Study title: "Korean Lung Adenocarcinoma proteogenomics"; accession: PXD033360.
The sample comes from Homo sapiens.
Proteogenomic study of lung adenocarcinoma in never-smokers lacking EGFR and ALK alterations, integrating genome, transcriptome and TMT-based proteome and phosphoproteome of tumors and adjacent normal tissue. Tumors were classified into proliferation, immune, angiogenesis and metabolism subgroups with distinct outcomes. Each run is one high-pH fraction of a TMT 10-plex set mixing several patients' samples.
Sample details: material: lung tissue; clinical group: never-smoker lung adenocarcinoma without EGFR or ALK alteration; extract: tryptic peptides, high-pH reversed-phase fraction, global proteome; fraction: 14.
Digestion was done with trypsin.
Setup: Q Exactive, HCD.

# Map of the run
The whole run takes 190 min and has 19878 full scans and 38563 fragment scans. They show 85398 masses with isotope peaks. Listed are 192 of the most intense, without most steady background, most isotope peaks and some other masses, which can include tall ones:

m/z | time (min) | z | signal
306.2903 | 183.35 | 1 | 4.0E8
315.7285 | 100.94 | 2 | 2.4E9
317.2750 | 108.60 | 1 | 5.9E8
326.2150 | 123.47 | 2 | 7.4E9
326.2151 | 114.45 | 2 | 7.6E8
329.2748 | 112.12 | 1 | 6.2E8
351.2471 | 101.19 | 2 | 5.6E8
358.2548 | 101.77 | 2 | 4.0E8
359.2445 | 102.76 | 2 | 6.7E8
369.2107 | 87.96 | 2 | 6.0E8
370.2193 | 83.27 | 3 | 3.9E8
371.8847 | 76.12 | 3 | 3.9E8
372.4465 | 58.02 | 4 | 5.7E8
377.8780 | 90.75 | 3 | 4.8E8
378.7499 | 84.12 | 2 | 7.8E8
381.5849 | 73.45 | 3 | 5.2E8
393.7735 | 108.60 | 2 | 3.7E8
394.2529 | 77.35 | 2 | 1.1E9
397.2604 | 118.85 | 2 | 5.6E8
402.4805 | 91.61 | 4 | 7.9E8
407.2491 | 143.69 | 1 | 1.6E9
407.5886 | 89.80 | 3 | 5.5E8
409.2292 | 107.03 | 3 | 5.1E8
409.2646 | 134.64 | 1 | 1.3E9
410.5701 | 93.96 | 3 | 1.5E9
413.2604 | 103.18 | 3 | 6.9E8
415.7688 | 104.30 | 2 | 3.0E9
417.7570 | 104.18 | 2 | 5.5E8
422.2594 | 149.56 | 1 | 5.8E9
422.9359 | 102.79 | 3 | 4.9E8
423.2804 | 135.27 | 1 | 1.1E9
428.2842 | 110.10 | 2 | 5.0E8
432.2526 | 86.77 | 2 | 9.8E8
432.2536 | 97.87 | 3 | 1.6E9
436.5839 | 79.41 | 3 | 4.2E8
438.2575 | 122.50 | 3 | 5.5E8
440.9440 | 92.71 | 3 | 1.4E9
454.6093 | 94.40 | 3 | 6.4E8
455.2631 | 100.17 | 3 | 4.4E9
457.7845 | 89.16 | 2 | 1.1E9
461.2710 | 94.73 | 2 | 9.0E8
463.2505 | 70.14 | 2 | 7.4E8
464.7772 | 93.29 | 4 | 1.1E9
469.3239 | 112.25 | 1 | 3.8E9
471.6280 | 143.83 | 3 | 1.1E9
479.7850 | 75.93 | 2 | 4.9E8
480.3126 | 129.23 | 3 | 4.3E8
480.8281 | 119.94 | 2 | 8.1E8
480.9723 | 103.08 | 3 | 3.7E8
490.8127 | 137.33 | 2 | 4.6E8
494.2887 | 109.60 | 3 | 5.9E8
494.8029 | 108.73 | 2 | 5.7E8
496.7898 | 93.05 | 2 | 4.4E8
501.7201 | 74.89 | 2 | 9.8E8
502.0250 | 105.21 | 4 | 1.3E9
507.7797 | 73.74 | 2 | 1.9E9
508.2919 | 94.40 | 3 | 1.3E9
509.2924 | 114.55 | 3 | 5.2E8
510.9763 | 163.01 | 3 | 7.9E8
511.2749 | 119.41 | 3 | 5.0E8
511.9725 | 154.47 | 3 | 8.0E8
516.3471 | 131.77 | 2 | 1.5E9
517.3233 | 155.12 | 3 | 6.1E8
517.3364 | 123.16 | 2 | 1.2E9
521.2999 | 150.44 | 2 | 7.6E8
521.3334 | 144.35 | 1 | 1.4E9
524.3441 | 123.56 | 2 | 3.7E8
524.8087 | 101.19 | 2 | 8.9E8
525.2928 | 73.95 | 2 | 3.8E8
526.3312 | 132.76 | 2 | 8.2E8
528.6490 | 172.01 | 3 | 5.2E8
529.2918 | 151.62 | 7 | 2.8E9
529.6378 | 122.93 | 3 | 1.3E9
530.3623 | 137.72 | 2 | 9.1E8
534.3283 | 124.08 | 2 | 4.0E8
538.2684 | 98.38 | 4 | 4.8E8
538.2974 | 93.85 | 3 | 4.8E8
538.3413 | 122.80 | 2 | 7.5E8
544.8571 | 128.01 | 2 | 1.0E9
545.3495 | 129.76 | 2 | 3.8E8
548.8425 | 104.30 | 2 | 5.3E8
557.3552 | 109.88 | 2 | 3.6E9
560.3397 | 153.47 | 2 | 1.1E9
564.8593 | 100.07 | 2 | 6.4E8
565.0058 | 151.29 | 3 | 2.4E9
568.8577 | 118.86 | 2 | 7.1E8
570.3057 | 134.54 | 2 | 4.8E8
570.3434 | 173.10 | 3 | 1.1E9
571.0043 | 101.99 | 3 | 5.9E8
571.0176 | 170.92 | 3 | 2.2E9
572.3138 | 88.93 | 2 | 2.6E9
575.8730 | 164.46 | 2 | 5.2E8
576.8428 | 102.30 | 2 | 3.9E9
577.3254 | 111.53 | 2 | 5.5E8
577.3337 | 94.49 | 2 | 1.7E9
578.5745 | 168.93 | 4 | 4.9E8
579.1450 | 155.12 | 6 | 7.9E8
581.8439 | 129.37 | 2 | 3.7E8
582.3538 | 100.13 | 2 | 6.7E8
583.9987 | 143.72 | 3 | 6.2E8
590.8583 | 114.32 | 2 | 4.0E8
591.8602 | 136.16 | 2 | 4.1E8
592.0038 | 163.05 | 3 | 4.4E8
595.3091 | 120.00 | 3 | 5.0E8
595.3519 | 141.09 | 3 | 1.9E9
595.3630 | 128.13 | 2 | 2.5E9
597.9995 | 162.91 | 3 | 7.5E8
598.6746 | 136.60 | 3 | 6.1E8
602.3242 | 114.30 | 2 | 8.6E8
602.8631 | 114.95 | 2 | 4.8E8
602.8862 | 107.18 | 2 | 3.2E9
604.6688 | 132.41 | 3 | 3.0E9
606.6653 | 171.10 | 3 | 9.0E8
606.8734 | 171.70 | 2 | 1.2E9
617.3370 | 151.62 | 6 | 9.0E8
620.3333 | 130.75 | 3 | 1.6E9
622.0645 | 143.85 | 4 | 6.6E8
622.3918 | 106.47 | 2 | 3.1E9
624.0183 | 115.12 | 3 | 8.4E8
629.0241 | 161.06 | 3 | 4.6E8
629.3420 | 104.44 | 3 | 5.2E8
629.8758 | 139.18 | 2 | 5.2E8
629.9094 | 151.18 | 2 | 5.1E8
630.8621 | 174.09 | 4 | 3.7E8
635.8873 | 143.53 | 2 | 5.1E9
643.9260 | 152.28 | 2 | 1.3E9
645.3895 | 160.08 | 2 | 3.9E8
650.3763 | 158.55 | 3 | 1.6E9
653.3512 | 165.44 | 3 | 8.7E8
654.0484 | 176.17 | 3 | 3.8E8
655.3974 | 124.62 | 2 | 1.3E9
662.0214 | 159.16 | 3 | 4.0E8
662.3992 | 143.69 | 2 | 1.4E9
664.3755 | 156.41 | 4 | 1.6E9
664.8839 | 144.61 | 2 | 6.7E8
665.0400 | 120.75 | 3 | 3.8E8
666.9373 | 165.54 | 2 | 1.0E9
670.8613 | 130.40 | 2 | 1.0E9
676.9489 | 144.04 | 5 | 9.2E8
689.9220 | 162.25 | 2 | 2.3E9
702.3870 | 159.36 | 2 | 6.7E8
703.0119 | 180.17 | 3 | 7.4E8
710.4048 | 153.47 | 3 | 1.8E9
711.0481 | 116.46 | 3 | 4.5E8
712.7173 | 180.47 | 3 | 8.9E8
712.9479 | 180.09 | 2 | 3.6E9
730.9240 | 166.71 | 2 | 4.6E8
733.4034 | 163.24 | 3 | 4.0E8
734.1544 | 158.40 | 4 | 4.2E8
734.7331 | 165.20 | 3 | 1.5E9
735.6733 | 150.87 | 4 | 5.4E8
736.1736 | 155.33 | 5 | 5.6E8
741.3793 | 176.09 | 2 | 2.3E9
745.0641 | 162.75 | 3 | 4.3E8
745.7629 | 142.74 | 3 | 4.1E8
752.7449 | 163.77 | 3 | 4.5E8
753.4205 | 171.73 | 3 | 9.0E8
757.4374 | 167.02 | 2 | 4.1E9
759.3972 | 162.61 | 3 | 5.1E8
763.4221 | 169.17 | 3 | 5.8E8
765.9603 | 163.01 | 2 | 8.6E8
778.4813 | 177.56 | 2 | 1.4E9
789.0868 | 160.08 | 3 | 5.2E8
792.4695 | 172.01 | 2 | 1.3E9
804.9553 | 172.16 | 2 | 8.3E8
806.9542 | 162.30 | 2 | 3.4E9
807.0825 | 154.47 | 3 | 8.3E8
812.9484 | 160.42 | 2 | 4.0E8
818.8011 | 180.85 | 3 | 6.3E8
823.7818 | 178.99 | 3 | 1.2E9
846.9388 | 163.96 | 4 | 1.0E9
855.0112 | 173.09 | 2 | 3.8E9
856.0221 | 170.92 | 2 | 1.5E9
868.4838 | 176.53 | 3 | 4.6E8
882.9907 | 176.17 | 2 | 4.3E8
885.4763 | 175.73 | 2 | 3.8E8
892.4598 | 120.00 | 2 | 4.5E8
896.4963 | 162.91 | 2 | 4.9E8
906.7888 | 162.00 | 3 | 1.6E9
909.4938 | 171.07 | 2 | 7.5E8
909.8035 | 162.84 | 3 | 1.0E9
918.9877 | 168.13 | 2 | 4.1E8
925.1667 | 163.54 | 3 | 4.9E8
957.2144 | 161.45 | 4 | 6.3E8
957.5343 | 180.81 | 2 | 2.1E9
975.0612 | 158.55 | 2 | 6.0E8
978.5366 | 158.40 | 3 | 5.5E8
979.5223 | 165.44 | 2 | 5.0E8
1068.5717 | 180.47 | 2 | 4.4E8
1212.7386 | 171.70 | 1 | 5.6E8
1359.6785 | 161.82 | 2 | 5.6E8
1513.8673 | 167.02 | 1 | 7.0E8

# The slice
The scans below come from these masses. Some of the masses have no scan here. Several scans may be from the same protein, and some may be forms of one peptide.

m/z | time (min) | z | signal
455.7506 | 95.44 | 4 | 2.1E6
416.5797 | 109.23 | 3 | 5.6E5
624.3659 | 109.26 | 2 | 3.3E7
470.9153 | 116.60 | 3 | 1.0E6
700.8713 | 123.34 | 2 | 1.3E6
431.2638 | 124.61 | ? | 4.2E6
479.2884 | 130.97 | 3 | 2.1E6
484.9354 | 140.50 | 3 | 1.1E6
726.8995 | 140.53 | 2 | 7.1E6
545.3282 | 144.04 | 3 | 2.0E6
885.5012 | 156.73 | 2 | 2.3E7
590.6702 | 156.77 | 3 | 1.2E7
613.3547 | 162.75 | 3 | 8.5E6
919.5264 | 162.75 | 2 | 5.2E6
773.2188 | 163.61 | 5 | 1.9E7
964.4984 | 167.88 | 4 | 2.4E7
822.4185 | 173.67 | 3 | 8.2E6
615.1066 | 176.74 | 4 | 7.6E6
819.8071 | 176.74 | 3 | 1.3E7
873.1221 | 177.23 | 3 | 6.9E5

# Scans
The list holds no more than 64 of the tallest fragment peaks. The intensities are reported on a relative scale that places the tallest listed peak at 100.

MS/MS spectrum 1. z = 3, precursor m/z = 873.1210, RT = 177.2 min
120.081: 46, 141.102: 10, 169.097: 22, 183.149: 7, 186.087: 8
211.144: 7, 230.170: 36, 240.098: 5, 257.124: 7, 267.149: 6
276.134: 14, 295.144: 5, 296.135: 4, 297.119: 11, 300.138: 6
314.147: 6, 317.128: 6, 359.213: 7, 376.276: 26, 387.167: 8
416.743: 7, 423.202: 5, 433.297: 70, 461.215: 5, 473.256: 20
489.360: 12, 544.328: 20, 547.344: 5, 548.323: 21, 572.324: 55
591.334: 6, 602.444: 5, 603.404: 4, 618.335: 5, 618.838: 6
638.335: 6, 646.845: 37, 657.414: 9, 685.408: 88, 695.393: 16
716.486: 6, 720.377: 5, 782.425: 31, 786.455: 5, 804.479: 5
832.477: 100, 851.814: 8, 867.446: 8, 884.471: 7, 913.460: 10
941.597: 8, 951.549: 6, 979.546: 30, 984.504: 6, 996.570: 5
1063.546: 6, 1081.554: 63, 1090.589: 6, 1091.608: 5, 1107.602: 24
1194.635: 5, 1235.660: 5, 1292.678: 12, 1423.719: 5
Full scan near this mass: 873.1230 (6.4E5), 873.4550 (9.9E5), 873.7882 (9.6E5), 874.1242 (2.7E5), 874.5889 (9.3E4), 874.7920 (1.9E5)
Peptide call: [TMT6plex]-ENVIFFQQGMLPAMSFDGK[TMT6plex] (prob. 99%)
Source protein: UDP-N-acetylhexosamine pyrophosphorylase (UAP1, Q16222)
Peaks accounted for: {"376.276": "y1", "433.297": "y2", "548.323": "y3", "695.393": "y4", "782.425": "y5", "913.460": "y6", "984.504": "y7", "1081.554": "y8", "1194.635": "y9", "359.213": "b1", "473.256": "b2", "572.324": "b3", "685.408": "b4", "832.477": "b5", "979.546": "b6", "1107.602": "b7", "1235.660": "b8", "1292.678": "b9", "1423.719": "b10", "1063.546": "y8-18", "544.328": "a3", "657.414": "a4", "804.479": "a5", "951.549": "a6", "867.446": "p-17(3+)", "141.102": "int. PA-28", "169.097": "int. PA", "183.149": "int. LP-28", "186.087": "int. QG", "211.144": "int. LP", "257.124": "int. QQ", "267.149": "int. FF-28", "276.134": "int. FQ", "295.144": "int. FF", "300.138": "int. PAM", "314.147": "int. QQG", "317.128": "int. QGM", "387.167": "int. PAMS", "423.202": "int. FFQ", "461.215": "int. FQQG", "120.081": "imm F", "230.170": "tag ion"}

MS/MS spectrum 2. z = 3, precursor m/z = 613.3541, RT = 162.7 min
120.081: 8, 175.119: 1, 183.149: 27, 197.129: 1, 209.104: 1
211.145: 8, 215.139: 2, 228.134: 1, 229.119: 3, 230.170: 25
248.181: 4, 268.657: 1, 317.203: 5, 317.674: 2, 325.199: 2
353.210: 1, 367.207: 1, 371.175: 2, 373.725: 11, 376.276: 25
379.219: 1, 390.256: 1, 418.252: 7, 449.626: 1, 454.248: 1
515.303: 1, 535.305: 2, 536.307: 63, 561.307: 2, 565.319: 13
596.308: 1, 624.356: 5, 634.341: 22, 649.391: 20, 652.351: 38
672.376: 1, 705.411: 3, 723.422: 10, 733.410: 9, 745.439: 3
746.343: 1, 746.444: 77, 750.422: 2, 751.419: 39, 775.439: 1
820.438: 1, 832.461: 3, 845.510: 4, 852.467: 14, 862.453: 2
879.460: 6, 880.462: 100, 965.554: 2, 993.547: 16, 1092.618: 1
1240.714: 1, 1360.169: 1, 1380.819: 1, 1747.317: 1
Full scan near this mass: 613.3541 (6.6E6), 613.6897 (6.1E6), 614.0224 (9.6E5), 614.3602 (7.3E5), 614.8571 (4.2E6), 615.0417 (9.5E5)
Peptide call: [TMT6plex]-STFSVEIVPIC[Carbamidomethyl]K[TMT6plex] (prob. 99%)
Source protein: 60S ribosomal export protein NMD3 (NMD3, Q96D46)
Peaks accounted for: {"376.276": "y1", "536.307": "y2", "268.657": "y2(2+)", "649.391": "y3", "325.199": "y3(2+)", "746.444": "y4", "373.725": "y4(2+)", "845.510": "y5", "317.203": "b1", "418.252": "b2", "565.319": "b3", "652.351": "b4", "751.419": "b5", "880.462": "b6", "993.547": "b7", "1092.618": "b8", "634.341": "b4-18", "733.410": "b5-18", "862.453": "b6-18", "390.256": "a2", "624.356": "a4", "723.422": "a5", "852.467": "a6", "965.554": "a7", "183.149": "int. PI-28", "197.129": "int. VP", "211.145": "int. PI", "229.119": "int. VE", "371.175": "int. PIC[Carbamidomethyl]", "120.081": "imm F", "230.170": "tag ion"}

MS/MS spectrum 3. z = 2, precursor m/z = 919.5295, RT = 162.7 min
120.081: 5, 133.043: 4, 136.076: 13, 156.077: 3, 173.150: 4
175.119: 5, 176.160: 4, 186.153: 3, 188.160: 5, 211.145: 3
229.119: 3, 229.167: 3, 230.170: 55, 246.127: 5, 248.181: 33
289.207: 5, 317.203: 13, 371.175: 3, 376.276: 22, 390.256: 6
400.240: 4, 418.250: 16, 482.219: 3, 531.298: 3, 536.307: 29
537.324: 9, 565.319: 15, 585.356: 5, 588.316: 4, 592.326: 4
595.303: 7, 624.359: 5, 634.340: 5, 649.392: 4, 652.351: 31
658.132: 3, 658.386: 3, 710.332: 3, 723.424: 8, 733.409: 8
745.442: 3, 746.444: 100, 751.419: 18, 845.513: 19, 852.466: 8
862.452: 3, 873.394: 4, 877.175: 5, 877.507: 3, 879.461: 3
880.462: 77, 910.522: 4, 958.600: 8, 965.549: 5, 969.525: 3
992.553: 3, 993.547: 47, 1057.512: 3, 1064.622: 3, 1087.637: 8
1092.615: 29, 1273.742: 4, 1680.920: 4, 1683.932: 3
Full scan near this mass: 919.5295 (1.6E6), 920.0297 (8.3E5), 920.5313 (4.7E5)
The same neutral mass as scan 2, in a different charge state and at about the same time. Shared peaks include that scan's b6, b7, b8, y1, y2, y3, y4 and y5.
Peptide call: [TMT6plex]-STFSVEIVPIC[Carbamidomethyl]K[TMT6plex] (prob. 99%)
Source protein: 60S ribosomal export protein NMD3 (NMD3, Q96D46)
Peaks accounted for: {"376.276": "y1", "536.307": "y2", "649.392": "y3", "746.444": "y4", "845.513": "y5", "958.600": "y6", "1087.637": "y7", "1273.742": "y9", "317.203": "b1", "418.250": "b2", "565.319": "b3", "652.351": "b4", "751.419": "b5", "880.462": "b6", "993.547": "b7", "1092.615": "b8", "400.240": "b2-18", "634.340": "b4-18", "733.409": "b5-18", "862.452": "b6-18", "289.207": "a1", "390.256": "a2", "537.324": "a3", "624.359": "a4", "723.424": "a5", "852.466": "a6", "965.549": "a7", "1064.622": "a8", "910.522": "p-18(2+)", "211.145": "int. PI", "229.119": "int. VE", "371.175": "int. PIC[Carbamidomethyl]", "120.081": "imm F", "133.043": "imm C(cam)", "230.170": "tag ion"}

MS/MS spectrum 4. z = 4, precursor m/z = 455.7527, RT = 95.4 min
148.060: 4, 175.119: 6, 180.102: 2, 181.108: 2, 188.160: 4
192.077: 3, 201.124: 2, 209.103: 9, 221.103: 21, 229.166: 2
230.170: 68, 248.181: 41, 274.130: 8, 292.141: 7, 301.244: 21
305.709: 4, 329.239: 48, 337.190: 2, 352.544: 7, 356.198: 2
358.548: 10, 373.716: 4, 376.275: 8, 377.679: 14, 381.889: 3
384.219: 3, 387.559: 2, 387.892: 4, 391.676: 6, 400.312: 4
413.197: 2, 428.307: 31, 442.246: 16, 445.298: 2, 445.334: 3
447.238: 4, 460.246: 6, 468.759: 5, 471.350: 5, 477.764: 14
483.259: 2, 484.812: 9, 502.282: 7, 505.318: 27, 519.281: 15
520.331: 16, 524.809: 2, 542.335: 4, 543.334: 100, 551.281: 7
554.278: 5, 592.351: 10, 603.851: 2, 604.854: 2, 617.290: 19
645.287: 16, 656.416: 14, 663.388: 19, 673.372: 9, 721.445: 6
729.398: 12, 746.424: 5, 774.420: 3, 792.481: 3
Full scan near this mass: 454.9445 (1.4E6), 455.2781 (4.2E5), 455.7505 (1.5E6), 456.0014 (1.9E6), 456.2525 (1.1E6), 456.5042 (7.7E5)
Peptide call: none found

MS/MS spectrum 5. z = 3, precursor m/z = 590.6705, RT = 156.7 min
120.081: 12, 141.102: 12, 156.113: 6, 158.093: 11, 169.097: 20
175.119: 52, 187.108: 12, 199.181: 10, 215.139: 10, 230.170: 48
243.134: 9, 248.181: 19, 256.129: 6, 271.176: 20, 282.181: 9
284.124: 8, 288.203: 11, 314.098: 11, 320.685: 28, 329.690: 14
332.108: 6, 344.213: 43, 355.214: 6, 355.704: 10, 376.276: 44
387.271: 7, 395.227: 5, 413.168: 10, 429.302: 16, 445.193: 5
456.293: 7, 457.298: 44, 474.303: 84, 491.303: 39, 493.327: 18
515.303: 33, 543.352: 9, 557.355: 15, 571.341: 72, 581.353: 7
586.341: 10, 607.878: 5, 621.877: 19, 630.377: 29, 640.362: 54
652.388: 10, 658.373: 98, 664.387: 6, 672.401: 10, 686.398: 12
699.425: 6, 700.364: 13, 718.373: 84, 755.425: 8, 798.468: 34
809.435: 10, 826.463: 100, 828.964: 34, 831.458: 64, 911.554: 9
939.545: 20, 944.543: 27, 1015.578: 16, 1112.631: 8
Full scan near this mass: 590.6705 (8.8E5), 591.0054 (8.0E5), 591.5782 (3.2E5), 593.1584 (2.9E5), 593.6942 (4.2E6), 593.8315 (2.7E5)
Peptide call: [TMT6plex]-NLNSPALLEDSVIR (prob. 99%)
Source protein: GPI ethanolamine phosphate transferase 2, catalytic subunit (PIGG, Q5H8A4)
Peaks accounted for: {"175.119": "y1", "288.203": "y2", "387.271": "y3", "474.303": "y4", "718.373": "y6", "831.458": "y7", "944.543": "y8", "1015.578": "y9", "1112.631": "y10", "344.213": "b1", "457.298": "b2", "571.341": "b3", "658.373": "b4", "755.425": "b5", "826.463": "b6", "939.545": "b7", "158.093": "y1-17", "271.176": "y2-17", "456.293": "y4-18", "700.364": "y6-18", "640.362": "b4-18", "809.435": "b6-17", "429.302": "a2", "630.377": "a4", "798.468": "a6", "911.554": "a7", "141.102": "int. PA-28", "169.097": "int. PA", "187.108": "int. SV", "215.139": "int. LE-28", "243.134": "int. LE", "256.129": "int. SPA", "282.181": "int. PAL", "314.098": "int. EDS-18", "332.108": "int. EDS", "445.193": "int. LEDS", "230.170": "tag ion"}

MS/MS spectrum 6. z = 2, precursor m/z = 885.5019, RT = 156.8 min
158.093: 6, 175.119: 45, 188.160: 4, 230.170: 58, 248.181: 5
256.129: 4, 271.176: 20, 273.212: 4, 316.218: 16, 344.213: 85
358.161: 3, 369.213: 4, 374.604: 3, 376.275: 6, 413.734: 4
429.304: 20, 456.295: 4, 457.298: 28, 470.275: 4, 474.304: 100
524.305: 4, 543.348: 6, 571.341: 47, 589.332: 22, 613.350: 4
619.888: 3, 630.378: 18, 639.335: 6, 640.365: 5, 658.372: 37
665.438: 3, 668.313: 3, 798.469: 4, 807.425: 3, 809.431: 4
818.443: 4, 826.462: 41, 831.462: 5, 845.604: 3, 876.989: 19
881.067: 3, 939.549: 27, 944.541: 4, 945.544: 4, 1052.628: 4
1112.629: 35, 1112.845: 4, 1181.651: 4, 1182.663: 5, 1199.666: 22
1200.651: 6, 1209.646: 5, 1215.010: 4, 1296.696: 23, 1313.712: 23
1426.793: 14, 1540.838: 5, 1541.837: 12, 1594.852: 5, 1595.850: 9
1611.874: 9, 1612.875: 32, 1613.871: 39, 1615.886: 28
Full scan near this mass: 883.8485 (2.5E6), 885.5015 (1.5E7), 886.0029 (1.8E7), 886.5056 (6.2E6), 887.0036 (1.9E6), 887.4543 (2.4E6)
Same neutral mass as scan 5, at another charge and at about the same time. Shared peaks include scan 5's b4, b6, b7, y1, y4, y7, y8 and y10.
Peptide call: [TMT6plex]-NLNSPALLEDSVIR (prob. 99%)
Source protein: GPI ethanolamine phosphate transferase 2, catalytic subunit (PIGG, Q5H8A4)
Peaks accounted for: {"175.119": "y1", "474.304": "y4", "589.332": "y5", "831.462": "y7", "944.541": "y8", "1112.629": "y10", "1199.666": "y11", "1313.712": "y12", "1426.793": "y13", "344.213": "b1", "457.298": "b2", "571.341": "b3", "658.372": "b4", "826.462": "b6", "939.549": "b7", "1052.628": "b8", "1296.696": "b10", "158.093": "y1-17", "271.176": "y2-17", "456.295": "y4-18", "640.365": "b4-18", "809.431": "b6-17", "316.218": "a1", "429.304": "a2", "543.348": "a3", "630.378": "a4", "798.469": "a6", "876.989": "p-17(2+)", "256.129": "int. SPA", "358.161": "int. LED", "369.213": "int. SPAL", "524.305": "int. PALLE", "639.335": "int. PALLED", "230.170": "tag ion", "945.544": "y8 M+1"}

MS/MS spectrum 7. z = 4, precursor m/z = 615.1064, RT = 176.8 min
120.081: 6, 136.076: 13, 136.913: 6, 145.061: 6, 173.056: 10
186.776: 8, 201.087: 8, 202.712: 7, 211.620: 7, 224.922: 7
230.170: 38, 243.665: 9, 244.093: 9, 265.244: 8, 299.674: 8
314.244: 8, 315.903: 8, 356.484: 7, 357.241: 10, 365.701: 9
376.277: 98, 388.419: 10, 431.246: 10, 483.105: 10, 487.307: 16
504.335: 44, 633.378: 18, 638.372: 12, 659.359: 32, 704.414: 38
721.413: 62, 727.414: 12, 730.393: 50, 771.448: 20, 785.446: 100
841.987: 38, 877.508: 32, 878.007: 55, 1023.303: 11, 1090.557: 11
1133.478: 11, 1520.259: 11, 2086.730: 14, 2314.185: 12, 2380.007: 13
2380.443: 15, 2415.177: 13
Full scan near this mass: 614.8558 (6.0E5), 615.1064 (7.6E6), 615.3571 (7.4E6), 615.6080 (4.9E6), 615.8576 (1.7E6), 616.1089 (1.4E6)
Peptide call: [TMT6plex]-SNIDALLSRLEQIAAEQK[TMT6plex] (prob. 99%)
Source protein: RNA-binding protein Raly (RALY, Q9UKM9)
Peaks accounted for: {"376.277": "y1", "504.335": "y2", "633.378": "y3", "704.414": "y4", "431.246": "b2", "659.359": "b4", "730.393": "b5", "721.413": "b11(2+)", "785.446": "b12(2+)", "841.987": "b13(2+)", "877.508": "b14(2+)", "487.307": "y2-17", "201.087": "int. AE", "230.170": "tag ion", "878.007": "b14(2+) M+1"}

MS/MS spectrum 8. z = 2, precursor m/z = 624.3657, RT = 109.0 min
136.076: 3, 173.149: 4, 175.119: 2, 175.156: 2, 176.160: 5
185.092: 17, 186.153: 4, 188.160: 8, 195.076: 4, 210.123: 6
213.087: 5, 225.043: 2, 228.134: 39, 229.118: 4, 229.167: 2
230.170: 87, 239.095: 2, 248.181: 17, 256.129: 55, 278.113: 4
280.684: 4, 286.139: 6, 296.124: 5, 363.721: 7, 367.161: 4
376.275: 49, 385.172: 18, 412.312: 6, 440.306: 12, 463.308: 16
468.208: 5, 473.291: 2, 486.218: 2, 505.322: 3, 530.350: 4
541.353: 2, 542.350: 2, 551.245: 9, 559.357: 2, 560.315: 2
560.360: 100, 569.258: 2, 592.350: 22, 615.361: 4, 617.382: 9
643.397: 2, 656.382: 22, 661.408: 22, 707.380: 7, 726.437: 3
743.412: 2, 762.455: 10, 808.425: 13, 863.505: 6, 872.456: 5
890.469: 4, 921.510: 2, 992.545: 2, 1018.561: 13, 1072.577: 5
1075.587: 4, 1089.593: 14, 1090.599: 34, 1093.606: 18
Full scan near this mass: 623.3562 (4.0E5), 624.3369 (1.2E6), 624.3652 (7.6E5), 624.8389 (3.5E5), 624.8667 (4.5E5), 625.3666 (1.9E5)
Peptide call: [TMT6plex]-PLTDSEK[TMT6plex] (prob. 99%)
Source protein: Glycogen phosphorylase, brain form (PYGB, P11216)
Peaks accounted for: {"376.275": "y1", "505.322": "y2", "592.350": "y3", "707.380": "y4", "808.425": "y5", "921.510": "y6", "440.306": "b2", "541.353": "b3", "656.382": "b4", "743.412": "b5", "872.456": "b6", "412.312": "a2", "615.361": "p-18(2+)", "230.170": "tag ion"}

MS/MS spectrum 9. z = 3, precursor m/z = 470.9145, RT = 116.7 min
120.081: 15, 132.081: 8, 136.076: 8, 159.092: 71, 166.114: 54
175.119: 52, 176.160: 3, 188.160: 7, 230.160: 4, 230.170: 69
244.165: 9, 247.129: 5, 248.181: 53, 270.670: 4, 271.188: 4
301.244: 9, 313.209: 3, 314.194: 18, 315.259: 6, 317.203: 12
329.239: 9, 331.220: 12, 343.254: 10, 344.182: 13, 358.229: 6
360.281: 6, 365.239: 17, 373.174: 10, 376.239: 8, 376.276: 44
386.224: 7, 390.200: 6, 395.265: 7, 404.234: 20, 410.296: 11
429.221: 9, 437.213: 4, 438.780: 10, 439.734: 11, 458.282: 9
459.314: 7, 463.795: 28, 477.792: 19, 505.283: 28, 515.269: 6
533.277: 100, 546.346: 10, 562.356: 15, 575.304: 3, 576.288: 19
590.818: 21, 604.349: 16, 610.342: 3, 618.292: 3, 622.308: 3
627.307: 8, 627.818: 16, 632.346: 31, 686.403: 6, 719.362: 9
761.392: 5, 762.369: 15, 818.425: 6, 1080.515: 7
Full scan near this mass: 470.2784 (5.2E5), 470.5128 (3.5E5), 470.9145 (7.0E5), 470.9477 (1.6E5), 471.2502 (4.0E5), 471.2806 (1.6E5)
Peptide call: [TMT6plex]-SSEVWFDRR (prob. 99%)
Source protein: Serine/threonine-protein kinase mTOR (MTOR, P42345)
Peaks accounted for: {"175.119": "y1", "331.220": "y2", "166.114": "y2(2+)", "390.200": "y5(2+)", "439.734": "y6(2+)", "317.203": "b1", "404.234": "b2", "533.277": "b3", "632.346": "b4", "818.425": "b5", "1080.515": "b7", "313.209": "y2-18", "314.194": "y2-17", "429.221": "y3-17", "575.304": "y4-18", "576.288": "y4-17", "761.392": "y5-18", "762.369": "y5-17", "386.224": "b2-18", "515.269": "b3-18", "376.239": "a2", "505.283": "a3", "604.349": "a4", "120.081": "imm F", "159.092": "imm W", "230.170": "tag ion"}

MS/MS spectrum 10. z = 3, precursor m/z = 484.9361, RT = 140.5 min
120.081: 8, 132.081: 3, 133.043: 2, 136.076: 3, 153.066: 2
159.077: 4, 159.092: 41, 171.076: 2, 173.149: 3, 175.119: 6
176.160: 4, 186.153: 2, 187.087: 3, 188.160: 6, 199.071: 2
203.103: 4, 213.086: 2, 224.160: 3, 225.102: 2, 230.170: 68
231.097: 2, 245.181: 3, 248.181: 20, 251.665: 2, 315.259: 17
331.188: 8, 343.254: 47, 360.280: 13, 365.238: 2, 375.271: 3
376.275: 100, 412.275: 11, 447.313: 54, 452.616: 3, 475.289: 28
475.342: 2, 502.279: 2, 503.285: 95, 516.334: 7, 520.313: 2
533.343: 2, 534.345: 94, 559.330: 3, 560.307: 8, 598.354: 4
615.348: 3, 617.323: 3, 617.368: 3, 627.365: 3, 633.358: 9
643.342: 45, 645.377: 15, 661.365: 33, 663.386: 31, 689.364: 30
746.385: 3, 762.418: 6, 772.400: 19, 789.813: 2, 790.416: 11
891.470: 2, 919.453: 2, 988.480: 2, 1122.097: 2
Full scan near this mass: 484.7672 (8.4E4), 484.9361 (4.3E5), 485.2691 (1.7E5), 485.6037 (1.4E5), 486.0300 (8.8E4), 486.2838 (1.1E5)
Peptide call: [TMT6plex]-LC[Carbamidomethyl]WTESAK[TMT6plex] (prob. 99%)
Source protein: Amine oxidase [flavin-containing] B (MAOB, P27338)
Peaks accounted for: {"376.275": "y1", "447.313": "y2", "224.160": "y2(2+)", "534.345": "y3", "663.386": "y4", "343.254": "b1", "503.285": "b2", "689.364": "b3", "790.416": "b4", "919.453": "b5", "516.334": "y3-18", "645.377": "y4-18", "772.400": "b4-18", "988.480": "b6-18", "315.259": "a1", "475.289": "a2", "661.365": "a3", "762.418": "a4", "159.077": "int. SA", "203.103": "int. TE-28", "213.086": "int. TE-18", "231.097": "int. TE", "133.043": "imm C(cam)", "159.092": "imm W", "230.170": "tag ion"}

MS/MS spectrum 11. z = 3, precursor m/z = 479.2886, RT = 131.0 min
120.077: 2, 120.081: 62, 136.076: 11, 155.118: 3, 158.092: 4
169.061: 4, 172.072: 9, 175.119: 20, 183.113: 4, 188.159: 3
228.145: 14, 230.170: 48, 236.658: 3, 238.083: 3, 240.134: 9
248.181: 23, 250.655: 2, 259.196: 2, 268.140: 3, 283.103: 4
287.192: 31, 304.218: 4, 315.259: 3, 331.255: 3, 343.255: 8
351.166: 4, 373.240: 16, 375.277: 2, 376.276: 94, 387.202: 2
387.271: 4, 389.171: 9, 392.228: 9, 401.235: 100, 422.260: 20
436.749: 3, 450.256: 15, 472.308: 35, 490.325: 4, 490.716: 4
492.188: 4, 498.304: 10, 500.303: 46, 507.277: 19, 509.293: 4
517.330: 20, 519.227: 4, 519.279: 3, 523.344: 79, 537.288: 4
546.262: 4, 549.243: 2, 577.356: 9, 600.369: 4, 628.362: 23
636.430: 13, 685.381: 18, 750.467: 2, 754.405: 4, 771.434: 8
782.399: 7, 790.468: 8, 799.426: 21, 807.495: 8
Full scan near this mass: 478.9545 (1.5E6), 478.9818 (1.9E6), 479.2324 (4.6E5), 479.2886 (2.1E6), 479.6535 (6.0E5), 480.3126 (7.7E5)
Peptide call: [TMT6plex]-GNVQGNLFK[TMT6plex] with an M+1 precursor (prob. 99%)
Source protein: Pleckstrin-2 (PLEK2, Q9NYT0)
Peaks accounted for: {"376.276": "y1", "523.344": "y2", "636.430": "y3", "750.467": "y4", "807.495": "y5", "287.192": "b1", "401.235": "b2", "500.303": "b3", "628.362": "b4", "685.381": "b5", "799.426": "b6", "790.468": "y5-17", "782.399": "b6-17", "259.196": "a1", "373.240": "a2", "472.308": "a3", "600.369": "a4", "771.434": "a6", "172.072": "int. GN", "120.081": "imm F", "230.170": "tag ion"}

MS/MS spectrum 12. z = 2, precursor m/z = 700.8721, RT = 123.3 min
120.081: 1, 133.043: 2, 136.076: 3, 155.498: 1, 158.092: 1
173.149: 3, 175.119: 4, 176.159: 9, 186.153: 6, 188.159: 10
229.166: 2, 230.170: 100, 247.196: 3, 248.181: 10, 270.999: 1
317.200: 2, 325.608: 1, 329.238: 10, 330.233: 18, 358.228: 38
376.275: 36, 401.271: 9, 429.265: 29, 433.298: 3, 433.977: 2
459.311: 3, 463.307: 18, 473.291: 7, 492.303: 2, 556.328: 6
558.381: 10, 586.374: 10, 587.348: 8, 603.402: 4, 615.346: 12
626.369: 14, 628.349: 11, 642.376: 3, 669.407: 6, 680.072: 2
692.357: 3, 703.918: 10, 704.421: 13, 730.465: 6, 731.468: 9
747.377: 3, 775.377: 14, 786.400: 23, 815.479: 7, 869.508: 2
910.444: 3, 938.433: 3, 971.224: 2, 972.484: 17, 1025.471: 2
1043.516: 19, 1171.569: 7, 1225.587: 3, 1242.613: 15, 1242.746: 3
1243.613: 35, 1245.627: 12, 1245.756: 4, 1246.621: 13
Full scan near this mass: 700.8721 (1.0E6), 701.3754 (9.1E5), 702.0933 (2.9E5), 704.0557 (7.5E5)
Peptide call: [TMT6plex]-QAWC[Carbamidomethyl]YSK[TMT6plex] (prob. 99%)
Source protein: Ras-related protein Rab-7a (RAB7A, P51149)
Peaks accounted for: {"376.275": "y1", "463.307": "y2", "626.369": "y3", "786.400": "y4", "972.484": "y5", "1043.516": "y6", "358.228": "b1", "429.265": "b2", "615.346": "b3", "775.377": "b4", "938.433": "b5", "1025.471": "b6", "330.233": "a1", "401.271": "a2", "587.348": "a3", "747.377": "a4", "910.444": "a5", "692.357": "p-17(2+)", "133.043": "imm C(cam)", "136.076": "imm Y", "230.170": "tag ion"}

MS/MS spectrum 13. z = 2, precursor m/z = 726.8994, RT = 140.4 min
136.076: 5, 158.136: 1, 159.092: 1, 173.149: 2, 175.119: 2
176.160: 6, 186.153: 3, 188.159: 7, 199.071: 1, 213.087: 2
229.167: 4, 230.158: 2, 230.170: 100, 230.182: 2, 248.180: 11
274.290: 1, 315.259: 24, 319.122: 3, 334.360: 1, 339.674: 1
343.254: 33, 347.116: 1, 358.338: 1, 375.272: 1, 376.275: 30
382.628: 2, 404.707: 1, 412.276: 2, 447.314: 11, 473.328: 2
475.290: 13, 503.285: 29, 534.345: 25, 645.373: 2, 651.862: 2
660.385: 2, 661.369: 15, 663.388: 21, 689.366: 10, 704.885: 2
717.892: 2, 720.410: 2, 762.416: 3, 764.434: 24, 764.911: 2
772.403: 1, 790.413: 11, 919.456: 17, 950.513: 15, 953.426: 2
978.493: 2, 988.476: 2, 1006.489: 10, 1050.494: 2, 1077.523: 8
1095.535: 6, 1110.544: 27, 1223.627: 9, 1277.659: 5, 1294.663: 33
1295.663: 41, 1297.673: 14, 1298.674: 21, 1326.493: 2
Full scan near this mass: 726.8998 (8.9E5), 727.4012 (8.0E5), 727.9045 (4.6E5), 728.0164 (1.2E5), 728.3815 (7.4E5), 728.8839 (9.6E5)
The same neutral mass as scan 10, at another charge and at about the same time. Shared peaks include scan 10's b2, b3, b4, b5, y1, y2, y3 and y4.
Peptide call: [TMT6plex]-LC[Carbamidomethyl]WTESAK[TMT6plex] (prob. 99%)
Source protein: Amine oxidase [flavin-containing] B (MAOB, P27338)
Peaks accounted for: {"376.275": "y1", "447.314": "y2", "534.345": "y3", "663.388": "y4", "764.434": "y5", "950.513": "y6", "1110.544": "y7", "343.254": "b1", "503.285": "b2", "689.366": "b3", "790.413": "b4", "919.456": "b5", "1006.489": "b6", "1077.523": "b7", "645.373": "y4-18", "772.403": "b4-18", "988.476": "b6-18", "315.259": "a1", "475.290": "a2", "661.369": "a3", "762.416": "a4", "978.493": "a6", "717.892": "p-18(2+)", "319.122": "int. C[Carbamidomethyl]W-28", "347.116": "int. C[Carbamidomethyl]W", "159.092": "imm W", "230.170": "tag ion"}

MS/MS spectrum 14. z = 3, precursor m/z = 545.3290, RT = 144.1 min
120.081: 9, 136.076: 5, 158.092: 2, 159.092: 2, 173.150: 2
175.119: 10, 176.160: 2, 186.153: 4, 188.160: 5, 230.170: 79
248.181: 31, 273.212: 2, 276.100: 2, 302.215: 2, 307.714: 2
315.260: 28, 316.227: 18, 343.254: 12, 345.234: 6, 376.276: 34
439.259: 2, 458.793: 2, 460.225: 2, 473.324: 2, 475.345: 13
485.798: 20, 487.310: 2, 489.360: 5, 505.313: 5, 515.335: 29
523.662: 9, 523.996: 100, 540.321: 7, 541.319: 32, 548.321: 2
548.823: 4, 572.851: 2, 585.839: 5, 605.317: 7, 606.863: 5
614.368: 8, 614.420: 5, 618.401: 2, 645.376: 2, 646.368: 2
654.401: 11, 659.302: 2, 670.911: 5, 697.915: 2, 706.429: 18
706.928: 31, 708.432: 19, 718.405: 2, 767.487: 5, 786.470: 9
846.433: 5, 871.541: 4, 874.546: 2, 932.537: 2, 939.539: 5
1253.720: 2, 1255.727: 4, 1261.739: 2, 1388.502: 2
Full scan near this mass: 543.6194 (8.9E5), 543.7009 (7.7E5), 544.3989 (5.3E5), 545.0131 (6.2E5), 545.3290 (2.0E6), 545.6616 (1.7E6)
Peptide call: [TMT6plex]-IM[Oxidation]DLLGDRVK[TMT6plex] (prob. 99%)
Source protein: Amine oxidase [flavin-containing] B (MAOB, P27338)
Peaks accounted for: {"376.276": "y1", "475.345": "y2", "316.227": "y3(2+)", "458.793": "y6(2+)", "515.335": "y7(2+)", "572.851": "y8(2+)", "646.368": "y9(2+)", "343.254": "b1", "605.317": "b3", "718.405": "b4", "614.420": "y3-17", "307.714": "y3-17(2+)", "786.470": "y5-17", "614.368": "y9-64(2+)", "541.319": "b3-64", "654.401": "b4-64", "767.487": "b5-64", "939.539": "b7-64", "315.260": "a1", "523.996": "p-64(3+)", "230.170": "tag ion"}

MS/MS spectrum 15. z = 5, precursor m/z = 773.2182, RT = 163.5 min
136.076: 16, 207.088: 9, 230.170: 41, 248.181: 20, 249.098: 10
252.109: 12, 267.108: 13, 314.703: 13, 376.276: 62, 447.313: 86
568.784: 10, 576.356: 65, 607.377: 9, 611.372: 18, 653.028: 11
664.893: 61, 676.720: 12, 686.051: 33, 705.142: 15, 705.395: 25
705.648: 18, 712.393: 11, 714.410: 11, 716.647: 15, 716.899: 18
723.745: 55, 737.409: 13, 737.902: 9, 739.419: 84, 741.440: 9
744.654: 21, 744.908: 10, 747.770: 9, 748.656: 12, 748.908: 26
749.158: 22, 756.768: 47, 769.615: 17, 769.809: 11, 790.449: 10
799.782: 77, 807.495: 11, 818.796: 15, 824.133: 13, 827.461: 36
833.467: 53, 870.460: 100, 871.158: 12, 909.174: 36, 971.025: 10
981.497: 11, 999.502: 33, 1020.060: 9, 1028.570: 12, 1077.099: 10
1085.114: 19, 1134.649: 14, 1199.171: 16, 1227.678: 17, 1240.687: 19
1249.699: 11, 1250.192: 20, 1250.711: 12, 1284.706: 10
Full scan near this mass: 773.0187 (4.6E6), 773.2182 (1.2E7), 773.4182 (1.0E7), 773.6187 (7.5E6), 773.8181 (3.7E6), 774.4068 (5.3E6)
Peptide call: [TMT6plex]-LERPVIYIDQTRENVLVETLNHEMYEAK[TMT6plex] with an M+1 precursor (prob. 95%)
Source protein: Amine oxidase [flavin-containing] B (MAOB, P27338)
Peaks accounted for: {"376.276": "y1", "447.313": "y2", "576.356": "y3", "739.419": "y4", "870.460": "y5", "999.502": "y6", "568.784": "y7(2+)", "314.703": "b3(2+)", "607.377": "b8(2+)", "664.893": "b9(2+)", "653.028": "b14(3+)", "1028.570": "b15(2+)", "686.051": "b15(3+)", "1085.114": "b16(2+)", "723.745": "b16(3+)", "1134.649": "b17(2+)", "756.768": "b17(3+)", "1199.171": "b18(2+)", "799.782": "b18(3+)", "1249.699": "b19(2+)", "833.467": "b19(3+)", "871.158": "b20(3+)", "909.174": "b21(3+)", "981.497": "y6-18", "611.372": "b3-17", "807.495": "b5-17", "1020.060": "b15-17(2+)", "1240.687": "b19-18(2+)", "769.615": "p-17(5+)", "249.098": "int. HE-18", "252.109": "int. NH", "267.108": "int. HE", "136.076": "imm Y", "230.170": "tag ion", "769.809": "p-17(5+) M+1", "1250.192": "b19(2+) M+1"}

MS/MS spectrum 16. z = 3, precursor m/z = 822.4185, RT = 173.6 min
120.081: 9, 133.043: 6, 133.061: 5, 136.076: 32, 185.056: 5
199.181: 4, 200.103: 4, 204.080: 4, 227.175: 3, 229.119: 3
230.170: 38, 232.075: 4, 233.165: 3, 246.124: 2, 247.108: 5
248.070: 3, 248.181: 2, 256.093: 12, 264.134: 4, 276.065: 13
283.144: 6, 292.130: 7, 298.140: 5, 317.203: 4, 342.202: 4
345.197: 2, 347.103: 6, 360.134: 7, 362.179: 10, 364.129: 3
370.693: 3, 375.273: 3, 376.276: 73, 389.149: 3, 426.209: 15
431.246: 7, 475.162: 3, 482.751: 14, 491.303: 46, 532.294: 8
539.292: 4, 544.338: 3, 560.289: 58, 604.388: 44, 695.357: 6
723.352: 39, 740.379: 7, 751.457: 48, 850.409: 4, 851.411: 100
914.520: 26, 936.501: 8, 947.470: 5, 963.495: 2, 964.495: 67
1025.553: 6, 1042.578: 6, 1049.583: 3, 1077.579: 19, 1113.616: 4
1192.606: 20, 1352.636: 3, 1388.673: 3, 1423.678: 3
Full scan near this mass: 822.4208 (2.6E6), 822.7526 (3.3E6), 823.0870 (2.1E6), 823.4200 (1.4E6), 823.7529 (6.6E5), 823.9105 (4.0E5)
Peptide call: [TMT6plex]-SNEYQLIDC[Carbamidomethyl]AQYFLDK[TMT6plex] (prob. 99%)
Source protein: Guanine nucleotide-binding protein G(s) subunit alpha isoforms short (GNAS, P63092)
Peaks accounted for: {"376.276": "y1", "491.303": "y2", "604.388": "y3", "751.457": "y4", "914.520": "y5", "1042.578": "y6", "1113.616": "y7", "1388.673": "y9", "317.203": "b1", "431.246": "b2", "560.289": "b3", "723.352": "b4", "851.411": "b5", "964.495": "b6", "1077.579": "b7", "1192.606": "b8", "1352.636": "b9", "1423.678": "b10", "1025.553": "y6-17", "947.470": "b6-17", "532.294": "a3", "695.357": "a4", "936.501": "a6", "1049.583": "a7", "199.181": "int. LI-28", "200.103": "int. AQ", "204.080": "int. C[Carbamidomethyl]A-28", "227.175": "int. LI", "229.119": "int. ID", "232.075": "int. C[Carbamidomethyl]A", "248.070": "int. DC[Carbamidomethyl]-28", "264.134": "int. YQ-28", "276.065": "int. DC[Carbamidomethyl]", "292.130": "int. YQ", "342.202": "int. LID", "347.103": "int. DC[Carbamidomethyl]A", "360.134": "int. C[Carbamidomethyl]AQ", "389.149": "int. IDC[Carbamidomethyl]", "475.162": "int. DC[Carbamidomethyl]AQ", "120.081": "imm F", "133.043": "imm C(cam)", "136.076": "imm Y", "230.170": "tag ion"}

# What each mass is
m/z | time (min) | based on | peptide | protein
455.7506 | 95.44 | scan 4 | unlabelled | -
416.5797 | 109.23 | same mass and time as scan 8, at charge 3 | [TMT6plex]-PLTDSEK[TMT6plex] | PYGB
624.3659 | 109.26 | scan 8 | [TMT6plex]-PLTDSEK[TMT6plex] | PYGB
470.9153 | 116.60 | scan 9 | [TMT6plex]-SSEVWFDRR | MTOR
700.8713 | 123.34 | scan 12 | [TMT6plex]-QAWC[Carbamidomethyl]YSK[TMT6plex] | RAB7A
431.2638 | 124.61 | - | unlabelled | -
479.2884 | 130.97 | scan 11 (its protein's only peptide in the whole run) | [TMT6plex]-GNVQGNLFK[TMT6plex] with an M+1 precursor | PLEK2 (rests on one peptide)
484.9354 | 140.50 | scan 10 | [TMT6plex]-LC[Carbamidomethyl]WTESAK[TMT6plex] | MAOB
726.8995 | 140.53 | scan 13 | [TMT6plex]-LC[Carbamidomethyl]WTESAK[TMT6plex] | MAOB
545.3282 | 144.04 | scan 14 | [TMT6plex]-IM[Oxidation]DLLGDRVK[TMT6plex] | MAOB
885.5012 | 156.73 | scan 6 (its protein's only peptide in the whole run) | [TMT6plex]-NLNSPALLEDSVIR | PIGG (rests on one peptide)
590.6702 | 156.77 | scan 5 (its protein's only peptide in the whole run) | [TMT6plex]-NLNSPALLEDSVIR | PIGG (rests on one peptide)
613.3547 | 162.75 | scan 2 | [TMT6plex]-STFSVEIVPIC[Carbamidomethyl]K[TMT6plex] | NMD3
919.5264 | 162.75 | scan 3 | [TMT6plex]-STFSVEIVPIC[Carbamidomethyl]K[TMT6plex] | NMD3
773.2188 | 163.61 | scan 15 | [TMT6plex]-LERPVIYIDQTRENVLVETLNHEMYEAK[TMT6plex] with an M+1 precursor | MAOB
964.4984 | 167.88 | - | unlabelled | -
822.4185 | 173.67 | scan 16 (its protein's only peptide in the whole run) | [TMT6plex]-SNEYQLIDC[Carbamidomethyl]AQYFLDK[TMT6plex] | GNAS (rests on one peptide)
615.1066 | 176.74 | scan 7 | [TMT6plex]-SNIDALLSRLEQIAAEQK[TMT6plex] | RALY
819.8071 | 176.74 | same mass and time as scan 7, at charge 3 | [TMT6plex]-SNIDALLSRLEQIAAEQK[TMT6plex] | RALY
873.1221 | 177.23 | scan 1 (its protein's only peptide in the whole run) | [TMT6plex]-ENVIFFQQGMLPAMSFDGK[TMT6plex] | UAP1 (rests on one peptide)

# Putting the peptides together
- Scans 10, 13, 14 and 15: 3 peptides of Amine oxidase [flavin-containing] B (MAOB, P27338). These scans cover residues 155-162 and 221-258 of its 520 residues.